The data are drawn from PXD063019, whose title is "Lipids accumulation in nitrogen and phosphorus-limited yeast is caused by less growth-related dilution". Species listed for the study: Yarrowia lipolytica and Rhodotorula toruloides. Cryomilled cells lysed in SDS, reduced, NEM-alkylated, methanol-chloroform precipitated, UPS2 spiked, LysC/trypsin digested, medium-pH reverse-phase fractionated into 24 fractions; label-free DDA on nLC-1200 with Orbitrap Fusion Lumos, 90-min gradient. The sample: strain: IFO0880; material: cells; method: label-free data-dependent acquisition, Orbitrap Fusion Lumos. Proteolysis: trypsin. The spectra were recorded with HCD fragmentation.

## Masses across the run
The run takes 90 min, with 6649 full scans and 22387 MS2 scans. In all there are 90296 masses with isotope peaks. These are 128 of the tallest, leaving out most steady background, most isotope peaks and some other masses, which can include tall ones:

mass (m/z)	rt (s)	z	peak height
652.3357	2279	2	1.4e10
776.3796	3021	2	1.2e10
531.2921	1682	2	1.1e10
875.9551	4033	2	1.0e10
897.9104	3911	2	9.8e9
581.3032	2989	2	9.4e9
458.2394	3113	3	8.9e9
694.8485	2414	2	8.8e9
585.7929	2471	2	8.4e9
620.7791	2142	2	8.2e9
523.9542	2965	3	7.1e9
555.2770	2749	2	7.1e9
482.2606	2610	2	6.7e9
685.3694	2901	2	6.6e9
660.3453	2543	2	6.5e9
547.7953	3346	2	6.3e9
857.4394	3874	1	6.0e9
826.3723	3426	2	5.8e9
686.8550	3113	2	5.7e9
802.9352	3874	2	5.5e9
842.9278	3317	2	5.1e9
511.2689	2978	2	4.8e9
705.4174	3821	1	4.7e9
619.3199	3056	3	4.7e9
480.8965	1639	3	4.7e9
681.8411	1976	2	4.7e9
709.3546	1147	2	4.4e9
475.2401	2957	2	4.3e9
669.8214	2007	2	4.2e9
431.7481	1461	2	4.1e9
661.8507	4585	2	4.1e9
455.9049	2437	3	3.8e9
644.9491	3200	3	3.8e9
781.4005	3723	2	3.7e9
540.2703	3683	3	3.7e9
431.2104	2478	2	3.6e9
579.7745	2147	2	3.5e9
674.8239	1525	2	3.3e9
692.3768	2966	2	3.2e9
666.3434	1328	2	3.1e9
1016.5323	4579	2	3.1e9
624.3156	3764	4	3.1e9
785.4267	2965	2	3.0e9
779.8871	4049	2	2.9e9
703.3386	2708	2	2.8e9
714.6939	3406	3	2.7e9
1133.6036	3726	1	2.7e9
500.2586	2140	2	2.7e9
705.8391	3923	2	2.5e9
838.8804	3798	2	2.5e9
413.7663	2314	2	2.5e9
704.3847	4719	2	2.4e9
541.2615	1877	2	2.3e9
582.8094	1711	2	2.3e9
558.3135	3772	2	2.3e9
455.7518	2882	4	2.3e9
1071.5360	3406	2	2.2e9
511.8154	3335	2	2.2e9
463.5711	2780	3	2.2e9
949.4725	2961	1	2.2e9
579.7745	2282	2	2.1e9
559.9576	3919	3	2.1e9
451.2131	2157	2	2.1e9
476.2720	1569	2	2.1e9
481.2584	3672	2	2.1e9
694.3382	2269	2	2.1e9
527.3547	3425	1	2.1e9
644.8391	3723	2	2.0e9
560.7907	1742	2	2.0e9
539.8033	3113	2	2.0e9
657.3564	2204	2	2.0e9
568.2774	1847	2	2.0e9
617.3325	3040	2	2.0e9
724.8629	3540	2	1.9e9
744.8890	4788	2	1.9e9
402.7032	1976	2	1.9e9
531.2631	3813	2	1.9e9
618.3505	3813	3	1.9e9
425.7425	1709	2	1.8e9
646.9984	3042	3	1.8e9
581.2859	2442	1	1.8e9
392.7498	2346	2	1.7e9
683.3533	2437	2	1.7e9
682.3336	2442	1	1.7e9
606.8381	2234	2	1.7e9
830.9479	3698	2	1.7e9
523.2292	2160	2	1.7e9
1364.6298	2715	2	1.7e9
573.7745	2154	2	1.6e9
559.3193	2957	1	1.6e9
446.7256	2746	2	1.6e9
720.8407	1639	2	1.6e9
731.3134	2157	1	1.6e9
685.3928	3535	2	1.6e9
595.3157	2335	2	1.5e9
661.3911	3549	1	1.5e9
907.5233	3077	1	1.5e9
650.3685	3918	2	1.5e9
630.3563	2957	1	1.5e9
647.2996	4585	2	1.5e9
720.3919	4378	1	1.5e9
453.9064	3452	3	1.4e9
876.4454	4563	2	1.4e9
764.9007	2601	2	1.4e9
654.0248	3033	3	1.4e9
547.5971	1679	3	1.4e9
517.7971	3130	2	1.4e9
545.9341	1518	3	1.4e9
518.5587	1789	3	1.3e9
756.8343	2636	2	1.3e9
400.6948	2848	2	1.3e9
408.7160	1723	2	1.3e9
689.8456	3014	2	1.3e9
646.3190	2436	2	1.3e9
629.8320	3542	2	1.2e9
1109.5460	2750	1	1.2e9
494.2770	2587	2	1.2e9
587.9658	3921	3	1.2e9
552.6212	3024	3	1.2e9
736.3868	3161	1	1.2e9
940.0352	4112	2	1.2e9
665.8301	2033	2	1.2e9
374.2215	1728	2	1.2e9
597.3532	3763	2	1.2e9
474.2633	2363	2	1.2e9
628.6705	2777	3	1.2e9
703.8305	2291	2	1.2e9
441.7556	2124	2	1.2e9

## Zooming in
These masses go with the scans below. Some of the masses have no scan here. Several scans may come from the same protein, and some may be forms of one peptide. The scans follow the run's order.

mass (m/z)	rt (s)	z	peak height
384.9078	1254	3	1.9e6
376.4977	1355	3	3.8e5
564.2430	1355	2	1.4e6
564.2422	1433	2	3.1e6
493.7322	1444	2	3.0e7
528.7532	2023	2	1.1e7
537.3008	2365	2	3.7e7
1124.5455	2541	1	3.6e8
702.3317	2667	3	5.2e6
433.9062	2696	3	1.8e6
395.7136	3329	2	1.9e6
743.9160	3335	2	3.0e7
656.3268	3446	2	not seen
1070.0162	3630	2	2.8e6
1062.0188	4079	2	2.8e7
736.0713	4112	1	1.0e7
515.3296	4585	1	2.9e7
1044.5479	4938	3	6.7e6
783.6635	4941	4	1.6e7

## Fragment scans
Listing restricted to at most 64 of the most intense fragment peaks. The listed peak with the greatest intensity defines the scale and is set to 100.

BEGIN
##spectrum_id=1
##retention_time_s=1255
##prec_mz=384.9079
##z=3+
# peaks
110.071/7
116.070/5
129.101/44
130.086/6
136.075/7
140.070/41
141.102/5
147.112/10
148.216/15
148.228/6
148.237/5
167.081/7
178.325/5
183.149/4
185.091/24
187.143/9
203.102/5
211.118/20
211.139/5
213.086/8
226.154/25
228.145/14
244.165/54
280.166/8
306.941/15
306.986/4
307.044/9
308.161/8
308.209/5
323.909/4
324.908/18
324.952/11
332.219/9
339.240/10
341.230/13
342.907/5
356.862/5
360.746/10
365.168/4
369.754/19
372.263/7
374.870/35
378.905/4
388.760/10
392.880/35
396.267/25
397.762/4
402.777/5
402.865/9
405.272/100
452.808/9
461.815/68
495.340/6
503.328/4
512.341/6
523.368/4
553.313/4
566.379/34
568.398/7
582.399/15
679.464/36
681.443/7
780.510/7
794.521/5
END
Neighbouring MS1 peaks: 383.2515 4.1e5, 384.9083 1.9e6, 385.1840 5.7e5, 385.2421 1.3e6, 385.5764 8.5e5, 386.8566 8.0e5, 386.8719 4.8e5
Best candidate: ETLARPLKPK, very high
From: RHTO0S03e05490g1_1 (RHTO0S_03e05490g, A0A061AS41)
Peaks accounted for: 129.101 = y1-H2O, 130.086 = y1-NH3, 147.112 = y1, 203.102 = a2, 213.086 = b2-H2O, 226.154 = y2-H2O, 244.165 = y2, 339.240 = PLK internal, 341.230 = LAR internal, 369.754 = y6^2, 372.263 = y3, 378.905 = p-H2O^3, 405.272 = y7^2, 461.815 = y8^2, 495.340 = RPLK internal, 503.328 = y9-H2O^2, 512.341 = y9^2, 553.313 = b5-H2O, 582.399 = y5

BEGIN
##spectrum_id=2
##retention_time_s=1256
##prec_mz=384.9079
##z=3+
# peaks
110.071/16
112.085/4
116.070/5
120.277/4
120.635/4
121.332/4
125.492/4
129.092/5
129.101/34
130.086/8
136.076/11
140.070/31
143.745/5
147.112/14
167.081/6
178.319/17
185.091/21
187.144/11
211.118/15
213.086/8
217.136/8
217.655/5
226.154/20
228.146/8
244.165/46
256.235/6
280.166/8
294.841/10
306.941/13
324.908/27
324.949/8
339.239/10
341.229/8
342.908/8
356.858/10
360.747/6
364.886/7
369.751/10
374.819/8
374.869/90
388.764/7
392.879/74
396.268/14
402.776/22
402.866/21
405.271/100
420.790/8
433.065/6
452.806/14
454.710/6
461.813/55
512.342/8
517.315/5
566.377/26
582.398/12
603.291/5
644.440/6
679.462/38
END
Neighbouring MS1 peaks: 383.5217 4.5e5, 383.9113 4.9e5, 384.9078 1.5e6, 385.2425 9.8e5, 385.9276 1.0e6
The same precursor as scan 1 and at about the same time. Shared peaks include scan 1's y1, y2, y5, y6^2, y7^2, y8^2 and y9^2.
Best candidate: ETLARPLKPK, very high
From: RHTO0S03e05490g1_1 (RHTO0S_03e05490g, A0A061AS41)
Peaks accounted for: 112.085 = immonium R-NH3, 129.101 = y1-H2O, 130.086 = y1-NH3, 147.112 = y1, 213.086 = b2-H2O, 226.154 = y2-H2O, 244.165 = y2, 339.239 = PLK internal, 341.229 = LAR internal, 369.751 = y6^2, 405.271 = y7^2, 461.813 = y8^2, 512.342 = y9^2, 582.398 = y5

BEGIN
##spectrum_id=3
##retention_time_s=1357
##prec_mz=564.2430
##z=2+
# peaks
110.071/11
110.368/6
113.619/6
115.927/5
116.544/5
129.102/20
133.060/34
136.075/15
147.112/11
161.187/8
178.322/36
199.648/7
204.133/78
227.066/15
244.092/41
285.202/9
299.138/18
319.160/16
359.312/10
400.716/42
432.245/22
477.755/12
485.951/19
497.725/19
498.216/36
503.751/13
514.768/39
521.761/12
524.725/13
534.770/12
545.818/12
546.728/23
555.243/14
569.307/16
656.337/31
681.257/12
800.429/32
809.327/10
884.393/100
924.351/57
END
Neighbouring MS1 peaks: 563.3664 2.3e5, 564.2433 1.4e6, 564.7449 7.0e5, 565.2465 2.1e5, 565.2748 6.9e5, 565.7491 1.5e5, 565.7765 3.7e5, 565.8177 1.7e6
Best candidate: DQC[Nethylmaleimide]SHLDGK, very high
From: BY PROTMAP: gi|472581502|gb|EMS19236.1| peptidyl-prolyl cis-trans isomerase-like 2 [Rhodosporidium toruloides NP11] gi|647397046|emb|CDR39813.1| RHTO0S04e10000g1_1 [Rhodosporidium toruloides] (FGENESH: predicted gene_1.407, A0A0K3CBM7)
Peaks accounted for: 110.071 = immonium H, 129.102 = y1-H2O, 147.112 = y1, 204.133 = y2, 227.066 = b2-NH3, 244.092 = b2, 319.160 = y3, 432.245 = y4, 497.725 = y8-H2O^2, 498.216 = y8-NH3^2, 555.243 = p-H2O^2, 569.307 = y5, 656.337 = y6, 809.327 = b6, 884.393 = y7, 924.351 = b7

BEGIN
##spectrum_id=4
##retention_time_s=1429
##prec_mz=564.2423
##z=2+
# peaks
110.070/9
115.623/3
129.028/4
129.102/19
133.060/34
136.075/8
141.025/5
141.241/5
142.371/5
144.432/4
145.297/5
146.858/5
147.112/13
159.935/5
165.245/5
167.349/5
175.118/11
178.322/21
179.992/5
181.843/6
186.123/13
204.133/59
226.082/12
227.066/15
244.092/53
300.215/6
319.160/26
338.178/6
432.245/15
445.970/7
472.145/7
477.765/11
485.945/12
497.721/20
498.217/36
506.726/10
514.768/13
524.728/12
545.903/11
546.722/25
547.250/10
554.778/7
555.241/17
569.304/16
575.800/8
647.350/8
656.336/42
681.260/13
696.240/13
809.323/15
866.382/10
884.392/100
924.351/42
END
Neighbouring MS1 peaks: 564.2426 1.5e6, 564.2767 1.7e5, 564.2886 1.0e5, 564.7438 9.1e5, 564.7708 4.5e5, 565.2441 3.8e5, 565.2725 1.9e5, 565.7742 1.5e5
The same precursor as scan 3. Shared peaks include scan 3's b7, y1, y2, y3, y4, y5, y6 and y7.
Best candidate: DQC[Nethylmaleimide]SHLDGK, very high
From: BY PROTMAP: gi|472581502|gb|EMS19236.1| peptidyl-prolyl cis-trans isomerase-like 2 [Rhodosporidium toruloides NP11] gi|647397046|emb|CDR39813.1| RHTO0S04e10000g1_1 [Rhodosporidium toruloides] (FGENESH: predicted gene_1.407, A0A0K3CBM7)
Peaks accounted for: 110.070 = immonium H, 129.102 = y1-H2O, 147.112 = y1, 186.123 = y2-H2O, 204.133 = y2, 226.082 = b2-H2O, 227.066 = b2-NH3, 244.092 = b2, 319.160 = y3, 432.245 = y4, 472.145 = b3, 497.721 = y8-H2O^2, 498.217 = y8-NH3^2, 506.726 = y8^2, 555.241 = p-H2O^2, 569.304 = y5, 656.336 = y6, 696.240 = b5, 809.323 = b6, 866.382 = y7-H2O, 884.392 = y7, 924.351 = b7

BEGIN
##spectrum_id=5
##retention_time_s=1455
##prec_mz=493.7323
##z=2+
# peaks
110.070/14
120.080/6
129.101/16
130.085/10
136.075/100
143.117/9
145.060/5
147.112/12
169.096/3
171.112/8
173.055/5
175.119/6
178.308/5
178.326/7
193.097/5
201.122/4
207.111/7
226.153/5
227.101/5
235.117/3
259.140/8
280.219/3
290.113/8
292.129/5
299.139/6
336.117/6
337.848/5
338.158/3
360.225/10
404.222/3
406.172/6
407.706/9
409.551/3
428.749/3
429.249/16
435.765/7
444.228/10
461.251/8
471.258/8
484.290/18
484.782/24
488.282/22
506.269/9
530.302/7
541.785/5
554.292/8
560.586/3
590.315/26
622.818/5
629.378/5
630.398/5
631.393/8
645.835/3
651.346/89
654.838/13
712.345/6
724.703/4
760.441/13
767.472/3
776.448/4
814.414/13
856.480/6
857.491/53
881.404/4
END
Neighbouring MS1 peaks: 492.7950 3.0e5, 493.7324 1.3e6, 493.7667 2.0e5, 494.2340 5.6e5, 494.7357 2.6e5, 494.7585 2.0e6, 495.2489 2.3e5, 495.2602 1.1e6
Best candidate: DGYYQNVK, moderate
From: BY PROTMAP: gi|472581502|gb|EMS19236.1| peptidyl-prolyl cis-trans isomerase-like 2 [Rhodosporidium toruloides NP11] gi|647397046|emb|CDR39813.1| RHTO0S04e10000g1_1 [Rhodosporidium toruloides] (FGENESH: predicted gene_1.407, A0A0K3CBM7), if the peptide is right
Peaks accounted for: 129.101 = y1-H2O, 130.085 = y1-NH3, 136.075 = immonium Y, 145.060 = a2, 147.112 = y1, 173.055 = b2, 292.129 = YQ internal, 336.117 = b3, 360.225 = y3, 406.172 = YQN internal, 407.706 = y6^2, 471.258 = y4-NH3, 488.282 = y4, 651.346 = y5, 814.414 = y6

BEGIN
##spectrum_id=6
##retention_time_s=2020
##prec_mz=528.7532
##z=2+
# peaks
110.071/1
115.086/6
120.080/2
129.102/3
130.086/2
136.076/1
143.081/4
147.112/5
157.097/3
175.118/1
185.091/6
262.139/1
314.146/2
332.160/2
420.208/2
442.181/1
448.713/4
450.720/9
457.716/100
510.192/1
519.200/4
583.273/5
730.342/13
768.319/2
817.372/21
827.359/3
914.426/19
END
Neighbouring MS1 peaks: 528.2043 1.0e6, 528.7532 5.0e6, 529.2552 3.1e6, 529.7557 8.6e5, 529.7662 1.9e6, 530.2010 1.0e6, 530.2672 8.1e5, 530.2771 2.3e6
Best candidate: AAPSFYSADK, very high
From: RHTO0S03e05490g1_1 (RHTO0S_03e05490g, A0A061AS41)
Peaks accounted for: 115.086 = a2, 120.080 = immonium F, 129.102 = y1-H2O, 130.086 = y1-NH3, 136.076 = immonium Y, 143.081 = b2, 147.112 = y1, 157.097 = PS-CO internal, 185.091 = PS internal, 262.139 = y2, 332.160 = PSF internal, 420.208 = y4, 448.713 = y8-H2O^2, 457.716 = y8^2, 583.273 = y5, 730.342 = y6, 817.372 = y7, 914.426 = y8

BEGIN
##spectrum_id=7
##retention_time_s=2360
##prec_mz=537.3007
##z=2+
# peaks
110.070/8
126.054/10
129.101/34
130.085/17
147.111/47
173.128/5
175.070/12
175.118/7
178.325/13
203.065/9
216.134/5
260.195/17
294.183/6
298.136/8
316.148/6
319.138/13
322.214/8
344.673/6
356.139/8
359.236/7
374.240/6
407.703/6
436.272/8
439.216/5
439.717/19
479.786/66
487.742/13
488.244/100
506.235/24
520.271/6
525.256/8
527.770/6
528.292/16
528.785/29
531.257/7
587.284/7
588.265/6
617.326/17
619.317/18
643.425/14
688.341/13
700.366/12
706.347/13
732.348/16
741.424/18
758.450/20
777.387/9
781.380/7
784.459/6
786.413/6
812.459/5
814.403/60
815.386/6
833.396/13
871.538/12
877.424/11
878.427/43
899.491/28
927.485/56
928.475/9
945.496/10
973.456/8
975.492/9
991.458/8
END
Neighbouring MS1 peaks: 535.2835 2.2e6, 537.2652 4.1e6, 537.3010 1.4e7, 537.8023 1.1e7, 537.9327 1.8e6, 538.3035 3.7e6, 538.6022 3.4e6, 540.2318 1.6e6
Best candidate: DSIDRLNLK, very high
From: BY PROTMAP: gi|472581502|gb|EMS19236.1| peptidyl-prolyl cis-trans isomerase-like 2 [Rhodosporidium toruloides NP11] gi|647397046|emb|CDR39813.1| RHTO0S04e10000g1_1 [Rhodosporidium toruloides] (FGENESH: predicted gene_1.407, A0A0K3CBM7)
Peaks accounted for: 129.101 = y1-H2O, 130.085 = y1-NH3, 147.111 = y1, 175.070 = a2, 203.065 = b2, 260.195 = y2, 298.136 = b3-H2O, 316.148 = b3, 322.214 = y5^2, 374.240 = y3, 407.703 = b7^2, 436.272 = y7^2, 479.786 = y8^2, 528.292 = p-H2O^2, 528.785 = p-NH3^2, 587.284 = b5, 643.425 = y5, 700.366 = b6, 741.424 = y6-NH3, 758.450 = y6, 786.413 = a7, 814.403 = b7, 871.538 = y7, 899.491 = a8, 927.485 = b8

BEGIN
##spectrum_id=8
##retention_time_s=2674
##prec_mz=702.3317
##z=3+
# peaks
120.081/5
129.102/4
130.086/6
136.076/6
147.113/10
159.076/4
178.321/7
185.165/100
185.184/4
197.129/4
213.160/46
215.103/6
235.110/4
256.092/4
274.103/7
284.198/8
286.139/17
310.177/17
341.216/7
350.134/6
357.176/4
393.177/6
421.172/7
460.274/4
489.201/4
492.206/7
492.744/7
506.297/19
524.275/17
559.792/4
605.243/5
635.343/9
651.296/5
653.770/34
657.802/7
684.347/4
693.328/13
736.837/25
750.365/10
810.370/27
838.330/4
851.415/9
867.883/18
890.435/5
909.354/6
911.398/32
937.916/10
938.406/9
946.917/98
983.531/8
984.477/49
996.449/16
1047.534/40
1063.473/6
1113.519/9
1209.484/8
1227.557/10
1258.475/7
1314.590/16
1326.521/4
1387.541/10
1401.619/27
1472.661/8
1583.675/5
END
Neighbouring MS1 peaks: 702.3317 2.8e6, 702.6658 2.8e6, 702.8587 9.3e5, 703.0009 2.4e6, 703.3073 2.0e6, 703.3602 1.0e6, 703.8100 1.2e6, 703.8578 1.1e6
Best candidate: IVASDFASSNEPHDEPVYK, very high
From: BY PROTMAP: gi|342321265|gb|EGU13199.1| Proteophosphoglycan ppg4 [Rhodotorula glutinis ATCC 204091] (FGENESH: predicted gene_9.430, A0A0K3CJV9)
Peaks accounted for: 120.081 = immonium F, 129.102 = y1-H2O, 130.086 = y1-NH3, 136.076 = immonium Y, 147.113 = y1, 159.076 = AS internal, 185.165 = a2, 197.129 = PV internal, 213.160 = b2, 256.092 = ASD-H2O internal, 274.103 = ASD internal, 284.198 = b3, 310.177 = y2, 350.134 = SDF internal, 393.177 = FASS internal, 421.172 = ASDF internal, 492.744 = y8^2, 506.297 = y4, 635.343 = y5, 657.802 = y11^2, 736.837 = y13^2, 750.365 = y6, 810.370 = y14^2, 867.883 = y15^2, 911.398 = y16^2, 937.916 = y17-H2O^2, 938.406 = y17-NH3^2, 946.917 = y17^2, 984.477 = y8, 996.449 = y18^2, 1113.519 = y9, 1227.557 = y10, 1314.590 = y11, 1401.619 = y12, 1472.661 = y13
Probably mixed in: VDAAPVTVEEVM[Oxidation]K, charge 2, m/z 702.36; its peaks: 215.103 = b2, 286.139 = b3, 357.176 = b4, 851.415 = y7, 1047.534 = y9

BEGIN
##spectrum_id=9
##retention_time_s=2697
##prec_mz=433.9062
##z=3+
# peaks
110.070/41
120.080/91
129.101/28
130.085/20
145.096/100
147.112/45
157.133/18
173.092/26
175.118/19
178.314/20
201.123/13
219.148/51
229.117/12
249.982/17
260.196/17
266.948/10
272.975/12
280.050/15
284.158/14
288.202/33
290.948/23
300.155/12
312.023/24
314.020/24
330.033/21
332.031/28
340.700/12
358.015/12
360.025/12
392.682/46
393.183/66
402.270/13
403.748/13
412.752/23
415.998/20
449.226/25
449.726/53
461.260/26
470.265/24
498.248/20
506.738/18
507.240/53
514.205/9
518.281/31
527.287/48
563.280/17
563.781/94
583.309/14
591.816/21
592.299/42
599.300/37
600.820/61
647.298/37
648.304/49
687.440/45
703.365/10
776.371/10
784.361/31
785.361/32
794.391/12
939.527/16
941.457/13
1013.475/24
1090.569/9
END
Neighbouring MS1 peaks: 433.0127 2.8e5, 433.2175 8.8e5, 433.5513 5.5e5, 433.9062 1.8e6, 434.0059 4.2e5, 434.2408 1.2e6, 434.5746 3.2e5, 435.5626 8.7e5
Best candidate: VFNDHTAIAAIK, very high
From: BY PROTMAP: gi|472581502|gb|EMS19236.1| peptidyl-prolyl cis-trans isomerase-like 2 [Rhodosporidium toruloides NP11] gi|647397046|emb|CDR39813.1| RHTO0S04e10000g1_1 [Rhodosporidium toruloides] (FGENESH: predicted gene_1.407, A0A0K3CBM7)
Peaks accounted for: 110.070 = immonium H, 120.080 = immonium F, 129.101 = y1-H2O, 130.085 = y1-NH3, 145.096 = TA-CO internal, 147.112 = y1, 173.092 = TA internal, 219.148 = a2, 260.196 = y2, 393.183 = b7^2, 402.270 = y4, 403.748 = y8-H2O^2, 412.752 = y8^2, 449.726 = b8^2, 461.260 = y9-H2O^2, 470.265 = y9^2, 514.205 = FNDH internal, 518.281 = y10-H2O^2, 527.287 = y10^2, 591.816 = y11-H2O^2, 600.820 = y11^2, 687.440 = y7, 785.361 = b7, 939.527 = y9

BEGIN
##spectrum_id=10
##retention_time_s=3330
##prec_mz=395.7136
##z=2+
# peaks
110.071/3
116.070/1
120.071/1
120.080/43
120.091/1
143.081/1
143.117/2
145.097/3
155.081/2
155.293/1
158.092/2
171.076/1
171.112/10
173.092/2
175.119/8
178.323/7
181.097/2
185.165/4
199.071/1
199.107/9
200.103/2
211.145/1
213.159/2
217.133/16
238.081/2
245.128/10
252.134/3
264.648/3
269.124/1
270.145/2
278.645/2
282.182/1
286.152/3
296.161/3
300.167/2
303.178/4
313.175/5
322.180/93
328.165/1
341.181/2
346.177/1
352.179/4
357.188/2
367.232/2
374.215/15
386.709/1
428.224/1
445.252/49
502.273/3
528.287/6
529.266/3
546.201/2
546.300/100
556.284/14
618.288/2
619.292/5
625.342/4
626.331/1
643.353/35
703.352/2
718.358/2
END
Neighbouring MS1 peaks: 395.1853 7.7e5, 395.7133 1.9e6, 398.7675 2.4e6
Best candidate: FPTAAQR, very high
From: RHTO0S03e05490g1_1 (RHTO0S_03e05490g, A0A061AS41)
Peaks accounted for: 120.080 = immonium F, 143.081 = AA internal, 145.097 = TA-CO internal, 155.081 = TA-H2O internal, 158.092 = y1-NH3, 171.112 = PT-CO internal, 173.092 = TA internal, 175.119 = y1, 181.097 = PT-H2O internal, 199.107 = PT internal, 200.103 = AQ internal, 217.133 = a2, 245.128 = b2, 252.134 = PTA-H2O internal, 264.648 = y5-H2O^2, 270.145 = PTA internal, 286.152 = y2-NH3, 303.178 = y2, 313.175 = y6-H2O^2, 322.180 = y6^2, 328.165 = b3-H2O, 341.181 = PTAA internal, 346.177 = b3, 357.188 = y3-NH3, 374.215 = y3, 386.709 = p-H2O^2, 428.224 = y4-NH3, 445.252 = y4, 528.287 = y5-H2O, 546.300 = y5, 625.342 = y6-H2O, 626.331 = y6-NH3, 643.353 = y6

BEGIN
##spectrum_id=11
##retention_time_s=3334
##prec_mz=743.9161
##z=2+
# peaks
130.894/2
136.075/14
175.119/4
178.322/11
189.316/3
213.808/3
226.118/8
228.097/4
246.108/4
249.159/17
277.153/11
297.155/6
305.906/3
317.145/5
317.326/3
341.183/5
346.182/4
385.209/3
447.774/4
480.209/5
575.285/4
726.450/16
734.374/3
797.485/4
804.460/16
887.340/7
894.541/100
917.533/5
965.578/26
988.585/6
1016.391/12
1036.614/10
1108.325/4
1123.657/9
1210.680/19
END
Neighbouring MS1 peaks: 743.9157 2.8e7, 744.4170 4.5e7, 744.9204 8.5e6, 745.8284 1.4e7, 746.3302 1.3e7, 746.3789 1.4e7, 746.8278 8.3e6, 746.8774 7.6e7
Best candidate: YLSSAAPAPIAGAGLK, high
From: BY PROTMAP: gi|472581502|gb|EMS19236.1| peptidyl-prolyl cis-trans isomerase-like 2 [Rhodosporidium toruloides NP11] gi|647397046|emb|CDR39813.1| RHTO0S04e10000g1_1 [Rhodosporidium toruloides] (FGENESH: predicted gene_1.407, A0A0K3CBM7)
Peaks accounted for: 136.075 = immonium Y, 228.097 = SSA-H2O internal, 246.108 = SSA internal, 249.159 = a2, 277.153 = b2, 317.145 = SSAA internal, 447.774 = y10^2, 575.285 = b6-H2O, 726.450 = y8, 797.485 = y9, 894.541 = y10, 965.578 = y11, 1036.614 = y12, 1123.657 = y13, 1210.680 = y14

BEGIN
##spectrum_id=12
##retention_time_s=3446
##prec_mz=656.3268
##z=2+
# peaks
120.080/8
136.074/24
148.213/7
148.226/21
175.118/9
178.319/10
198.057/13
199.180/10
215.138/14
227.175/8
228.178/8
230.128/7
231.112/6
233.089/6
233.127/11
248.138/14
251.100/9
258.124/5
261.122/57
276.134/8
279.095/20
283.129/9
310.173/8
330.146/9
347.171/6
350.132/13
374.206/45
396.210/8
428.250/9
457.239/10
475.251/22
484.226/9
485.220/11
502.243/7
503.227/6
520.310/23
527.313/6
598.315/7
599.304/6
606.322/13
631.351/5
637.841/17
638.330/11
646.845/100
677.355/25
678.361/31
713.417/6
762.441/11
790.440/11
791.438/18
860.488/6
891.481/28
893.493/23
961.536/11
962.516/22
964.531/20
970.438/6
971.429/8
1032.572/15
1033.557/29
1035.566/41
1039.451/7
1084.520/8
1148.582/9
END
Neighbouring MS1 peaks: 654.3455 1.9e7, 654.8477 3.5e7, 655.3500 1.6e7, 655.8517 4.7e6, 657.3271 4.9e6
Best candidate: YDAAELEPLYK, very high
From: BY PROTMAP: gi|342321265|gb|EGU13199.1| Proteophosphoglycan ppg4 [Rhodotorula glutinis ATCC 204091] (FGENESH: predicted gene_9.430, A0A0K3CJV9)
Peaks accounted for: 136.074 = immonium Y, 251.100 = a2, 279.095 = b2, 310.173 = y2, 350.132 = b3, 374.206 = PLY internal, 520.310 = y4, 631.351 = y5-H2O, 762.441 = y6, 891.481 = y7, 962.516 = y8, 1033.557 = y9, 1148.582 = y10
Probably mixed in: QFAATIASSVSAR, charge 2, m/z 654.85; its peaks: 175.118 = y1, 276.134 = b2, 347.171 = b3, 606.322 = y6, 677.355 = y7, 790.440 = y8

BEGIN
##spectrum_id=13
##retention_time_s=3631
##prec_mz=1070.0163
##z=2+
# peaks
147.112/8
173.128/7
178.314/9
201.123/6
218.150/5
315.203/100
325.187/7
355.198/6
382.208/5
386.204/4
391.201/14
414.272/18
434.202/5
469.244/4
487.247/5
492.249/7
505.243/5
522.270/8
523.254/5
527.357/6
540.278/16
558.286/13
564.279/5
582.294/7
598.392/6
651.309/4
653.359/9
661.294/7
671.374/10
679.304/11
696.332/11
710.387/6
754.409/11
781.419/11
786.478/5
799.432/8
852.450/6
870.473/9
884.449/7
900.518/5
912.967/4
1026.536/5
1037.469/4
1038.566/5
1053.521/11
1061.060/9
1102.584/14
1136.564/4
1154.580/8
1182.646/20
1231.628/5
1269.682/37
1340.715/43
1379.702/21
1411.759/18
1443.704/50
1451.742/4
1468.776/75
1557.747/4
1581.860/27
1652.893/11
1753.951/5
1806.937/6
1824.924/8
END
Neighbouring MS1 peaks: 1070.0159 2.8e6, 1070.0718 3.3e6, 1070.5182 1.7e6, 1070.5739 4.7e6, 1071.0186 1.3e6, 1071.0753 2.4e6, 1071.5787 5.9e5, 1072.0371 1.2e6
Best candidate: GAGEGPLNPDEPTLAEVTPM[Oxidation]K, high
From: BY PROTMAP: gi|342321265|gb|EGU13199.1| Proteophosphoglycan ppg4 [Rhodotorula glutinis ATCC 204091] (FGENESH: predicted gene_9.430, A0A0K3CJV9)
Peaks accounted for: 147.112 = y1, 325.187 = PLN internal, 382.208 = GPLN internal, 391.201 = y3, 492.249 = y4, 564.279 = b7-H2O, 582.294 = b7, 679.304 = b8-NH3, 696.332 = b8, 852.450 = y16-CH4SO^2, 884.449 = y16^2, 912.967 = y17^2, 1037.469 = b11, 1102.584 = y10, 1231.628 = y11, 1379.702 = y13-CH4SO, 1443.704 = y13, 1557.747 = y14, 1824.924 = y17

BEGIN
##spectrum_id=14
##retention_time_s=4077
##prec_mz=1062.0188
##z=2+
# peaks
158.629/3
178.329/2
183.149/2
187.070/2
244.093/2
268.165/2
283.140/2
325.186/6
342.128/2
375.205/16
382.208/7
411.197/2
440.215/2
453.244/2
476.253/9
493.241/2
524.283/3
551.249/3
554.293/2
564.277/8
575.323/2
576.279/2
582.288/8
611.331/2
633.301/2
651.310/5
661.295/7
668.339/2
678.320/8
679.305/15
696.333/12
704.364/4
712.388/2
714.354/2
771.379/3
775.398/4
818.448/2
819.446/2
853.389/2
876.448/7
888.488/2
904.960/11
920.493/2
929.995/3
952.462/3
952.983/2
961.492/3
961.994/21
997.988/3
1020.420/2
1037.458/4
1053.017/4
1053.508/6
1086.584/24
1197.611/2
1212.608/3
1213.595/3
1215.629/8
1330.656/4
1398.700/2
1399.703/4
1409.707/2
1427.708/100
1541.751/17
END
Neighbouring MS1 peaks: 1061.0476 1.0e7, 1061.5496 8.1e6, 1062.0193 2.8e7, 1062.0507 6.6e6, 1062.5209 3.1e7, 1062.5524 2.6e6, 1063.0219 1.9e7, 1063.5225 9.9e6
Relative to scan 13, the neutral mass is about 15.99 Da lighter. Recurring here: scan 13's b7, b8 and b11. Shifted by that mass: that scan's y3 to 375.205, y4 to 476.253, y10 to 1086.584, y11 to 1215.629, y13 to 1427.708.
Best candidate: GAGEGPLNPDEPTLAEVTPMK, very high
From: BY PROTMAP: gi|342321265|gb|EGU13199.1| Proteophosphoglycan ppg4 [Rhodotorula glutinis ATCC 204091] (FGENESH: predicted gene_9.430, A0A0K3CJV9)
Peaks accounted for: 187.070 = GE internal, 244.093 = GEG internal, 268.165 = GPL internal, 325.186 = PLN internal, 342.128 = PDE internal, 375.205 = y3, 382.208 = GPLN internal, 440.215 = LNPD internal, 476.253 = y4, 554.293 = a7, 564.277 = b7-H2O, 575.323 = y5, 582.288 = b7, 668.339 = a8, 678.320 = b8-H2O, 679.305 = b8-NH3, 696.333 = b8, 704.364 = y6, 714.354 = y13^2, 771.379 = y14^2, 775.398 = y7, 876.448 = y16^2, 888.488 = y8, 904.960 = y17^2, 997.988 = y19^2, 1020.420 = b11-NH3, 1037.458 = b11, 1053.017 = p-H2O^2, 1053.508 = p-NH3^2, 1086.584 = y10, 1197.611 = y11-H2O, 1215.629 = y11, 1330.656 = y12, 1409.707 = y13-H2O, 1427.708 = y13, 1541.751 = y14

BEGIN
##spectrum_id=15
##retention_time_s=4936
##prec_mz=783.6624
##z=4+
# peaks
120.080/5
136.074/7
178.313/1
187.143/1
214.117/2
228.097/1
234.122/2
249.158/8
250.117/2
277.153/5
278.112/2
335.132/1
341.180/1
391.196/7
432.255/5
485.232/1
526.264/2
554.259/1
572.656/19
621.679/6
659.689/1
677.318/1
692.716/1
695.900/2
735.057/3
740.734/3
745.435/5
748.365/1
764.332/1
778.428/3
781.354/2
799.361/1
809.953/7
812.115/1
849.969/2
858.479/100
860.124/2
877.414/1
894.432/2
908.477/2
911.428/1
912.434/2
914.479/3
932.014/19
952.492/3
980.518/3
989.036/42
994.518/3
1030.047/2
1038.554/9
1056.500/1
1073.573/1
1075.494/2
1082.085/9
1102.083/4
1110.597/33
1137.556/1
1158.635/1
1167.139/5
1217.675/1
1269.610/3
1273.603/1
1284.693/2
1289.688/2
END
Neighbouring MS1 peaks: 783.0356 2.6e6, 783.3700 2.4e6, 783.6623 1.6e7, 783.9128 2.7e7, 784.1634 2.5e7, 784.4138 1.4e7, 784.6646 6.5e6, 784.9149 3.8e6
Best candidate: YLNYGSTIGSVNFPEVNLRPILHDGTVR, very high
From: BY PROTMAP: gi|472588379|gb|EMS25851.1| D-3-phosphoglycerate dehydrogenase [Rhodosporidium toruloides NP11] gi|647396169|emb|CDR38192.1| RHTO0S03e05512g1_1 [Rhodosporidium toruloides] (FGENESH: predicted gene_1.640, A0A0K3C567)
Peaks accounted for: 120.080 = immonium F, 136.074 = immonium Y, 214.117 = VN internal, 249.158 = a2, 250.117 = NY-CO internal, 277.153 = b2, 278.112 = NY internal, 335.132 = NYG internal, 391.196 = b3, 432.255 = y4, 526.264 = a4, 554.259 = b4, 572.656 = y15^3, 621.679 = y16^3, 659.689 = y17^3, 692.716 = y18^3, 695.900 = y12^2, 740.734 = y20^3, 745.435 = y13^2, 778.428 = y21^3, 781.354 = b7-H2O, 799.361 = b7, 809.953 = y14^2, 812.115 = y22^3, 849.969 = y15-NH3^2, 858.479 = y15^2, 860.124 = y24^3, 894.432 = b8-H2O, 912.434 = b8, 914.479 = y25^3, 932.014 = y16^2, 952.492 = y26^3, 980.518 = y17-NH3^2, 989.036 = y17^2, 1030.047 = y18-NH3^2, 1056.500 = b10, 1073.573 = y19-NH3^2, 1082.085 = y19^2, 1102.083 = y20-NH3^2, 1110.597 = y20^2, 1137.556 = b11-H2O, 1158.635 = y21-NH3^2, 1167.139 = y21^2, 1217.675 = y22^2, 1269.610 = b12, 1289.688 = y24^2

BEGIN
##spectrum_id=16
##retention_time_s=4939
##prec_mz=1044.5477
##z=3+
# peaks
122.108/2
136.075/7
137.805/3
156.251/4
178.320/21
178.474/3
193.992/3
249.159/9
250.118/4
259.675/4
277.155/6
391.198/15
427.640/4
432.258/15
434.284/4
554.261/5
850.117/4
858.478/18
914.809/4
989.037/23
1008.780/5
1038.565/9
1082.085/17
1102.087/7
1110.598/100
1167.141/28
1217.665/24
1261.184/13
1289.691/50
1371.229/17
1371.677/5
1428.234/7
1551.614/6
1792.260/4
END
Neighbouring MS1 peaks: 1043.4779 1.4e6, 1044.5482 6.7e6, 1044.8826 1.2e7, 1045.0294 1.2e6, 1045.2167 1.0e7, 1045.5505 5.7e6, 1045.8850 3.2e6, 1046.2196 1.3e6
The same neutral mass as scan 15, at another charge and at about the same time. Shared peaks include scan 15's y4, y15^2, y17^2, y19^2, y20^2, y21^2, y22^2 and y24^2.
Best candidate: YLNYGSTIGSVNFPEVNLRPILHDGTVR, high
From: BY PROTMAP: gi|472588379|gb|EMS25851.1| D-3-phosphoglycerate dehydrogenase [Rhodosporidium toruloides NP11] gi|647396169|emb|CDR38192.1| RHTO0S03e05512g1_1 [Rhodosporidium toruloides] (FGENESH: predicted gene_1.640, A0A0K3C567)
Peaks accounted for: 136.075 = immonium Y, 249.159 = a2, 277.155 = b2, 391.198 = b3, 432.258 = y4, 554.261 = b4, 858.478 = y15^2, 989.037 = y17^2, 1038.565 = y18^2, 1082.085 = y19^2, 1102.087 = y20-NH3^2, 1110.598 = y20^2, 1167.141 = y21^2, 1217.665 = y22^2, 1261.184 = y23^2, 1289.691 = y24^2, 1371.229 = y25^2, 1428.234 = y26^2

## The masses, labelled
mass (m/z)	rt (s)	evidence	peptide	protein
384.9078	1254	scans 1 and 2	ETLARPLKPK	RHTO0S03e05490g1_1 (A0A061AS41)
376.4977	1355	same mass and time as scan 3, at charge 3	DQC[Nethylmaleimide]SHLDGK	BY PROTMAP: gi|472581502|gb|EMS19236.1| peptidyl-prolyl cis-trans isomerase-like 2 [Rhodosporidium toruloides NP11] gi|647397046|emb|CDR39813.1| RHTO0S04e10000g1_1 [Rhodosporidium toruloides] (A0A0K3CBM7)
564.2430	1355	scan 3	DQC[Nethylmaleimide]SHLDGK	BY PROTMAP: gi|472581502|gb|EMS19236.1| peptidyl-prolyl cis-trans isomerase-like 2 [Rhodosporidium toruloides NP11] gi|647397046|emb|CDR39813.1| RHTO0S04e10000g1_1 [Rhodosporidium toruloides] (A0A0K3CBM7)
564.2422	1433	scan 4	DQC[Nethylmaleimide]SHLDGK	BY PROTMAP: gi|472581502|gb|EMS19236.1| peptidyl-prolyl cis-trans isomerase-like 2 [Rhodosporidium toruloides NP11] gi|647397046|emb|CDR39813.1| RHTO0S04e10000g1_1 [Rhodosporidium toruloides] (A0A0K3CBM7)
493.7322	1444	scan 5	DGYYQNVK (uncertain)	BY PROTMAP: gi|472581502|gb|EMS19236.1| peptidyl-prolyl cis-trans isomerase-like 2 [Rhodosporidium toruloides NP11] gi|647397046|emb|CDR39813.1| RHTO0S04e10000g1_1 [Rhodosporidium toruloides] (A0A0K3CBM7), if the peptide is right
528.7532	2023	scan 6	AAPSFYSADK	RHTO0S03e05490g1_1 (A0A061AS41)
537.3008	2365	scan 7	DSIDRLNLK	BY PROTMAP: gi|472581502|gb|EMS19236.1| peptidyl-prolyl cis-trans isomerase-like 2 [Rhodosporidium toruloides NP11] gi|647397046|emb|CDR39813.1| RHTO0S04e10000g1_1 [Rhodosporidium toruloides] (A0A0K3CBM7)
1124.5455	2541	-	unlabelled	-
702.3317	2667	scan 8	IVASDFASSNEPHDEPVYK	BY PROTMAP: gi|342321265|gb|EGU13199.1| Proteophosphoglycan ppg4 [Rhodotorula glutinis ATCC 204091] (A0A0K3CJV9)
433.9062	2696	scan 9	VFNDHTAIAAIK	BY PROTMAP: gi|472581502|gb|EMS19236.1| peptidyl-prolyl cis-trans isomerase-like 2 [Rhodosporidium toruloides NP11] gi|647397046|emb|CDR39813.1| RHTO0S04e10000g1_1 [Rhodosporidium toruloides] (A0A0K3CBM7)
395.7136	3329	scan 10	FPTAAQR	RHTO0S03e05490g1_1 (A0A061AS41)
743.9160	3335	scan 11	YLSSAAPAPIAGAGLK	BY PROTMAP: gi|472581502|gb|EMS19236.1| peptidyl-prolyl cis-trans isomerase-like 2 [Rhodosporidium toruloides NP11] gi|647397046|emb|CDR39813.1| RHTO0S04e10000g1_1 [Rhodosporidium toruloides] (A0A0K3CBM7)
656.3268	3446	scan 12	YDAAELEPLYK	BY PROTMAP: gi|342321265|gb|EGU13199.1| Proteophosphoglycan ppg4 [Rhodotorula glutinis ATCC 204091] (A0A0K3CJV9)
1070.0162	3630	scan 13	GAGEGPLNPDEPTLAEVTPM[Oxidation]K	BY PROTMAP: gi|342321265|gb|EGU13199.1| Proteophosphoglycan ppg4 [Rhodotorula glutinis ATCC 204091] (A0A0K3CJV9)
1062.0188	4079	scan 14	GAGEGPLNPDEPTLAEVTPMK	BY PROTMAP: gi|342321265|gb|EGU13199.1| Proteophosphoglycan ppg4 [Rhodotorula glutinis ATCC 204091] (A0A0K3CJV9)
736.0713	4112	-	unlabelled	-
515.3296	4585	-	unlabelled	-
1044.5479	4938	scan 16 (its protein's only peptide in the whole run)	YLNYGSTIGSVNFPEVNLRPILHDGTVR	BY PROTMAP: gi|472588379|gb|EMS25851.1| D-3-phosphoglycerate dehydrogenase [Rhodosporidium toruloides NP11] gi|647396169|emb|CDR38192.1| RHTO0S03e05512g1_1 [Rhodosporidium toruloides] (A0A0K3C567) (rests on one peptide)
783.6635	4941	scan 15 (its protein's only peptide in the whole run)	YLNYGSTIGSVNFPEVNLRPILHDGTVR	BY PROTMAP: gi|472588379|gb|EMS25851.1| D-3-phosphoglycerate dehydrogenase [Rhodosporidium toruloides NP11] gi|647396169|emb|CDR38192.1| RHTO0S03e05512g1_1 [Rhodosporidium toruloides] (A0A0K3C567) (rests on one peptide)

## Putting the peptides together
- Scans 1, 2, 6 and 10: 3 peptides of RHTO0S03e05490g1_1 (RHTO0S_03e05490g, A0A061AS41). These scans cover residues 209-215, 342-351 and 364-373 of its 383 residues.
- Scans 3, 4, 7, 9 and 11: 4 peptides of BY PROTMAP: gi|472581502|gb|EMS19236.1| peptidyl-prolyl cis-trans isomerase-like 2 [Rhodosporidium toruloides NP11] gi|647397046|emb|CDR39813.1| RHTO0S04e10000g1_1 [Rhodosporidium toruloides] (FGENESH: predicted gene_1.407, A0A0K3CBM7). These scans cover residues 112-123, 132-140, 399-407 and 516-531 of its 571 residues. Scan 5 may belong here too.
- Scans 8, 12, 13 and 14: 3 peptides of BY PROTMAP: gi|342321265|gb|EGU13199.1| Proteophosphoglycan ppg4 [Rhodotorula glutinis ATCC 204091] (FGENESH: predicted gene_9.430, A0A0K3CJV9). These scans cover residues 682-702, 1172-1190 and 1321-1331 of its 1806 residues.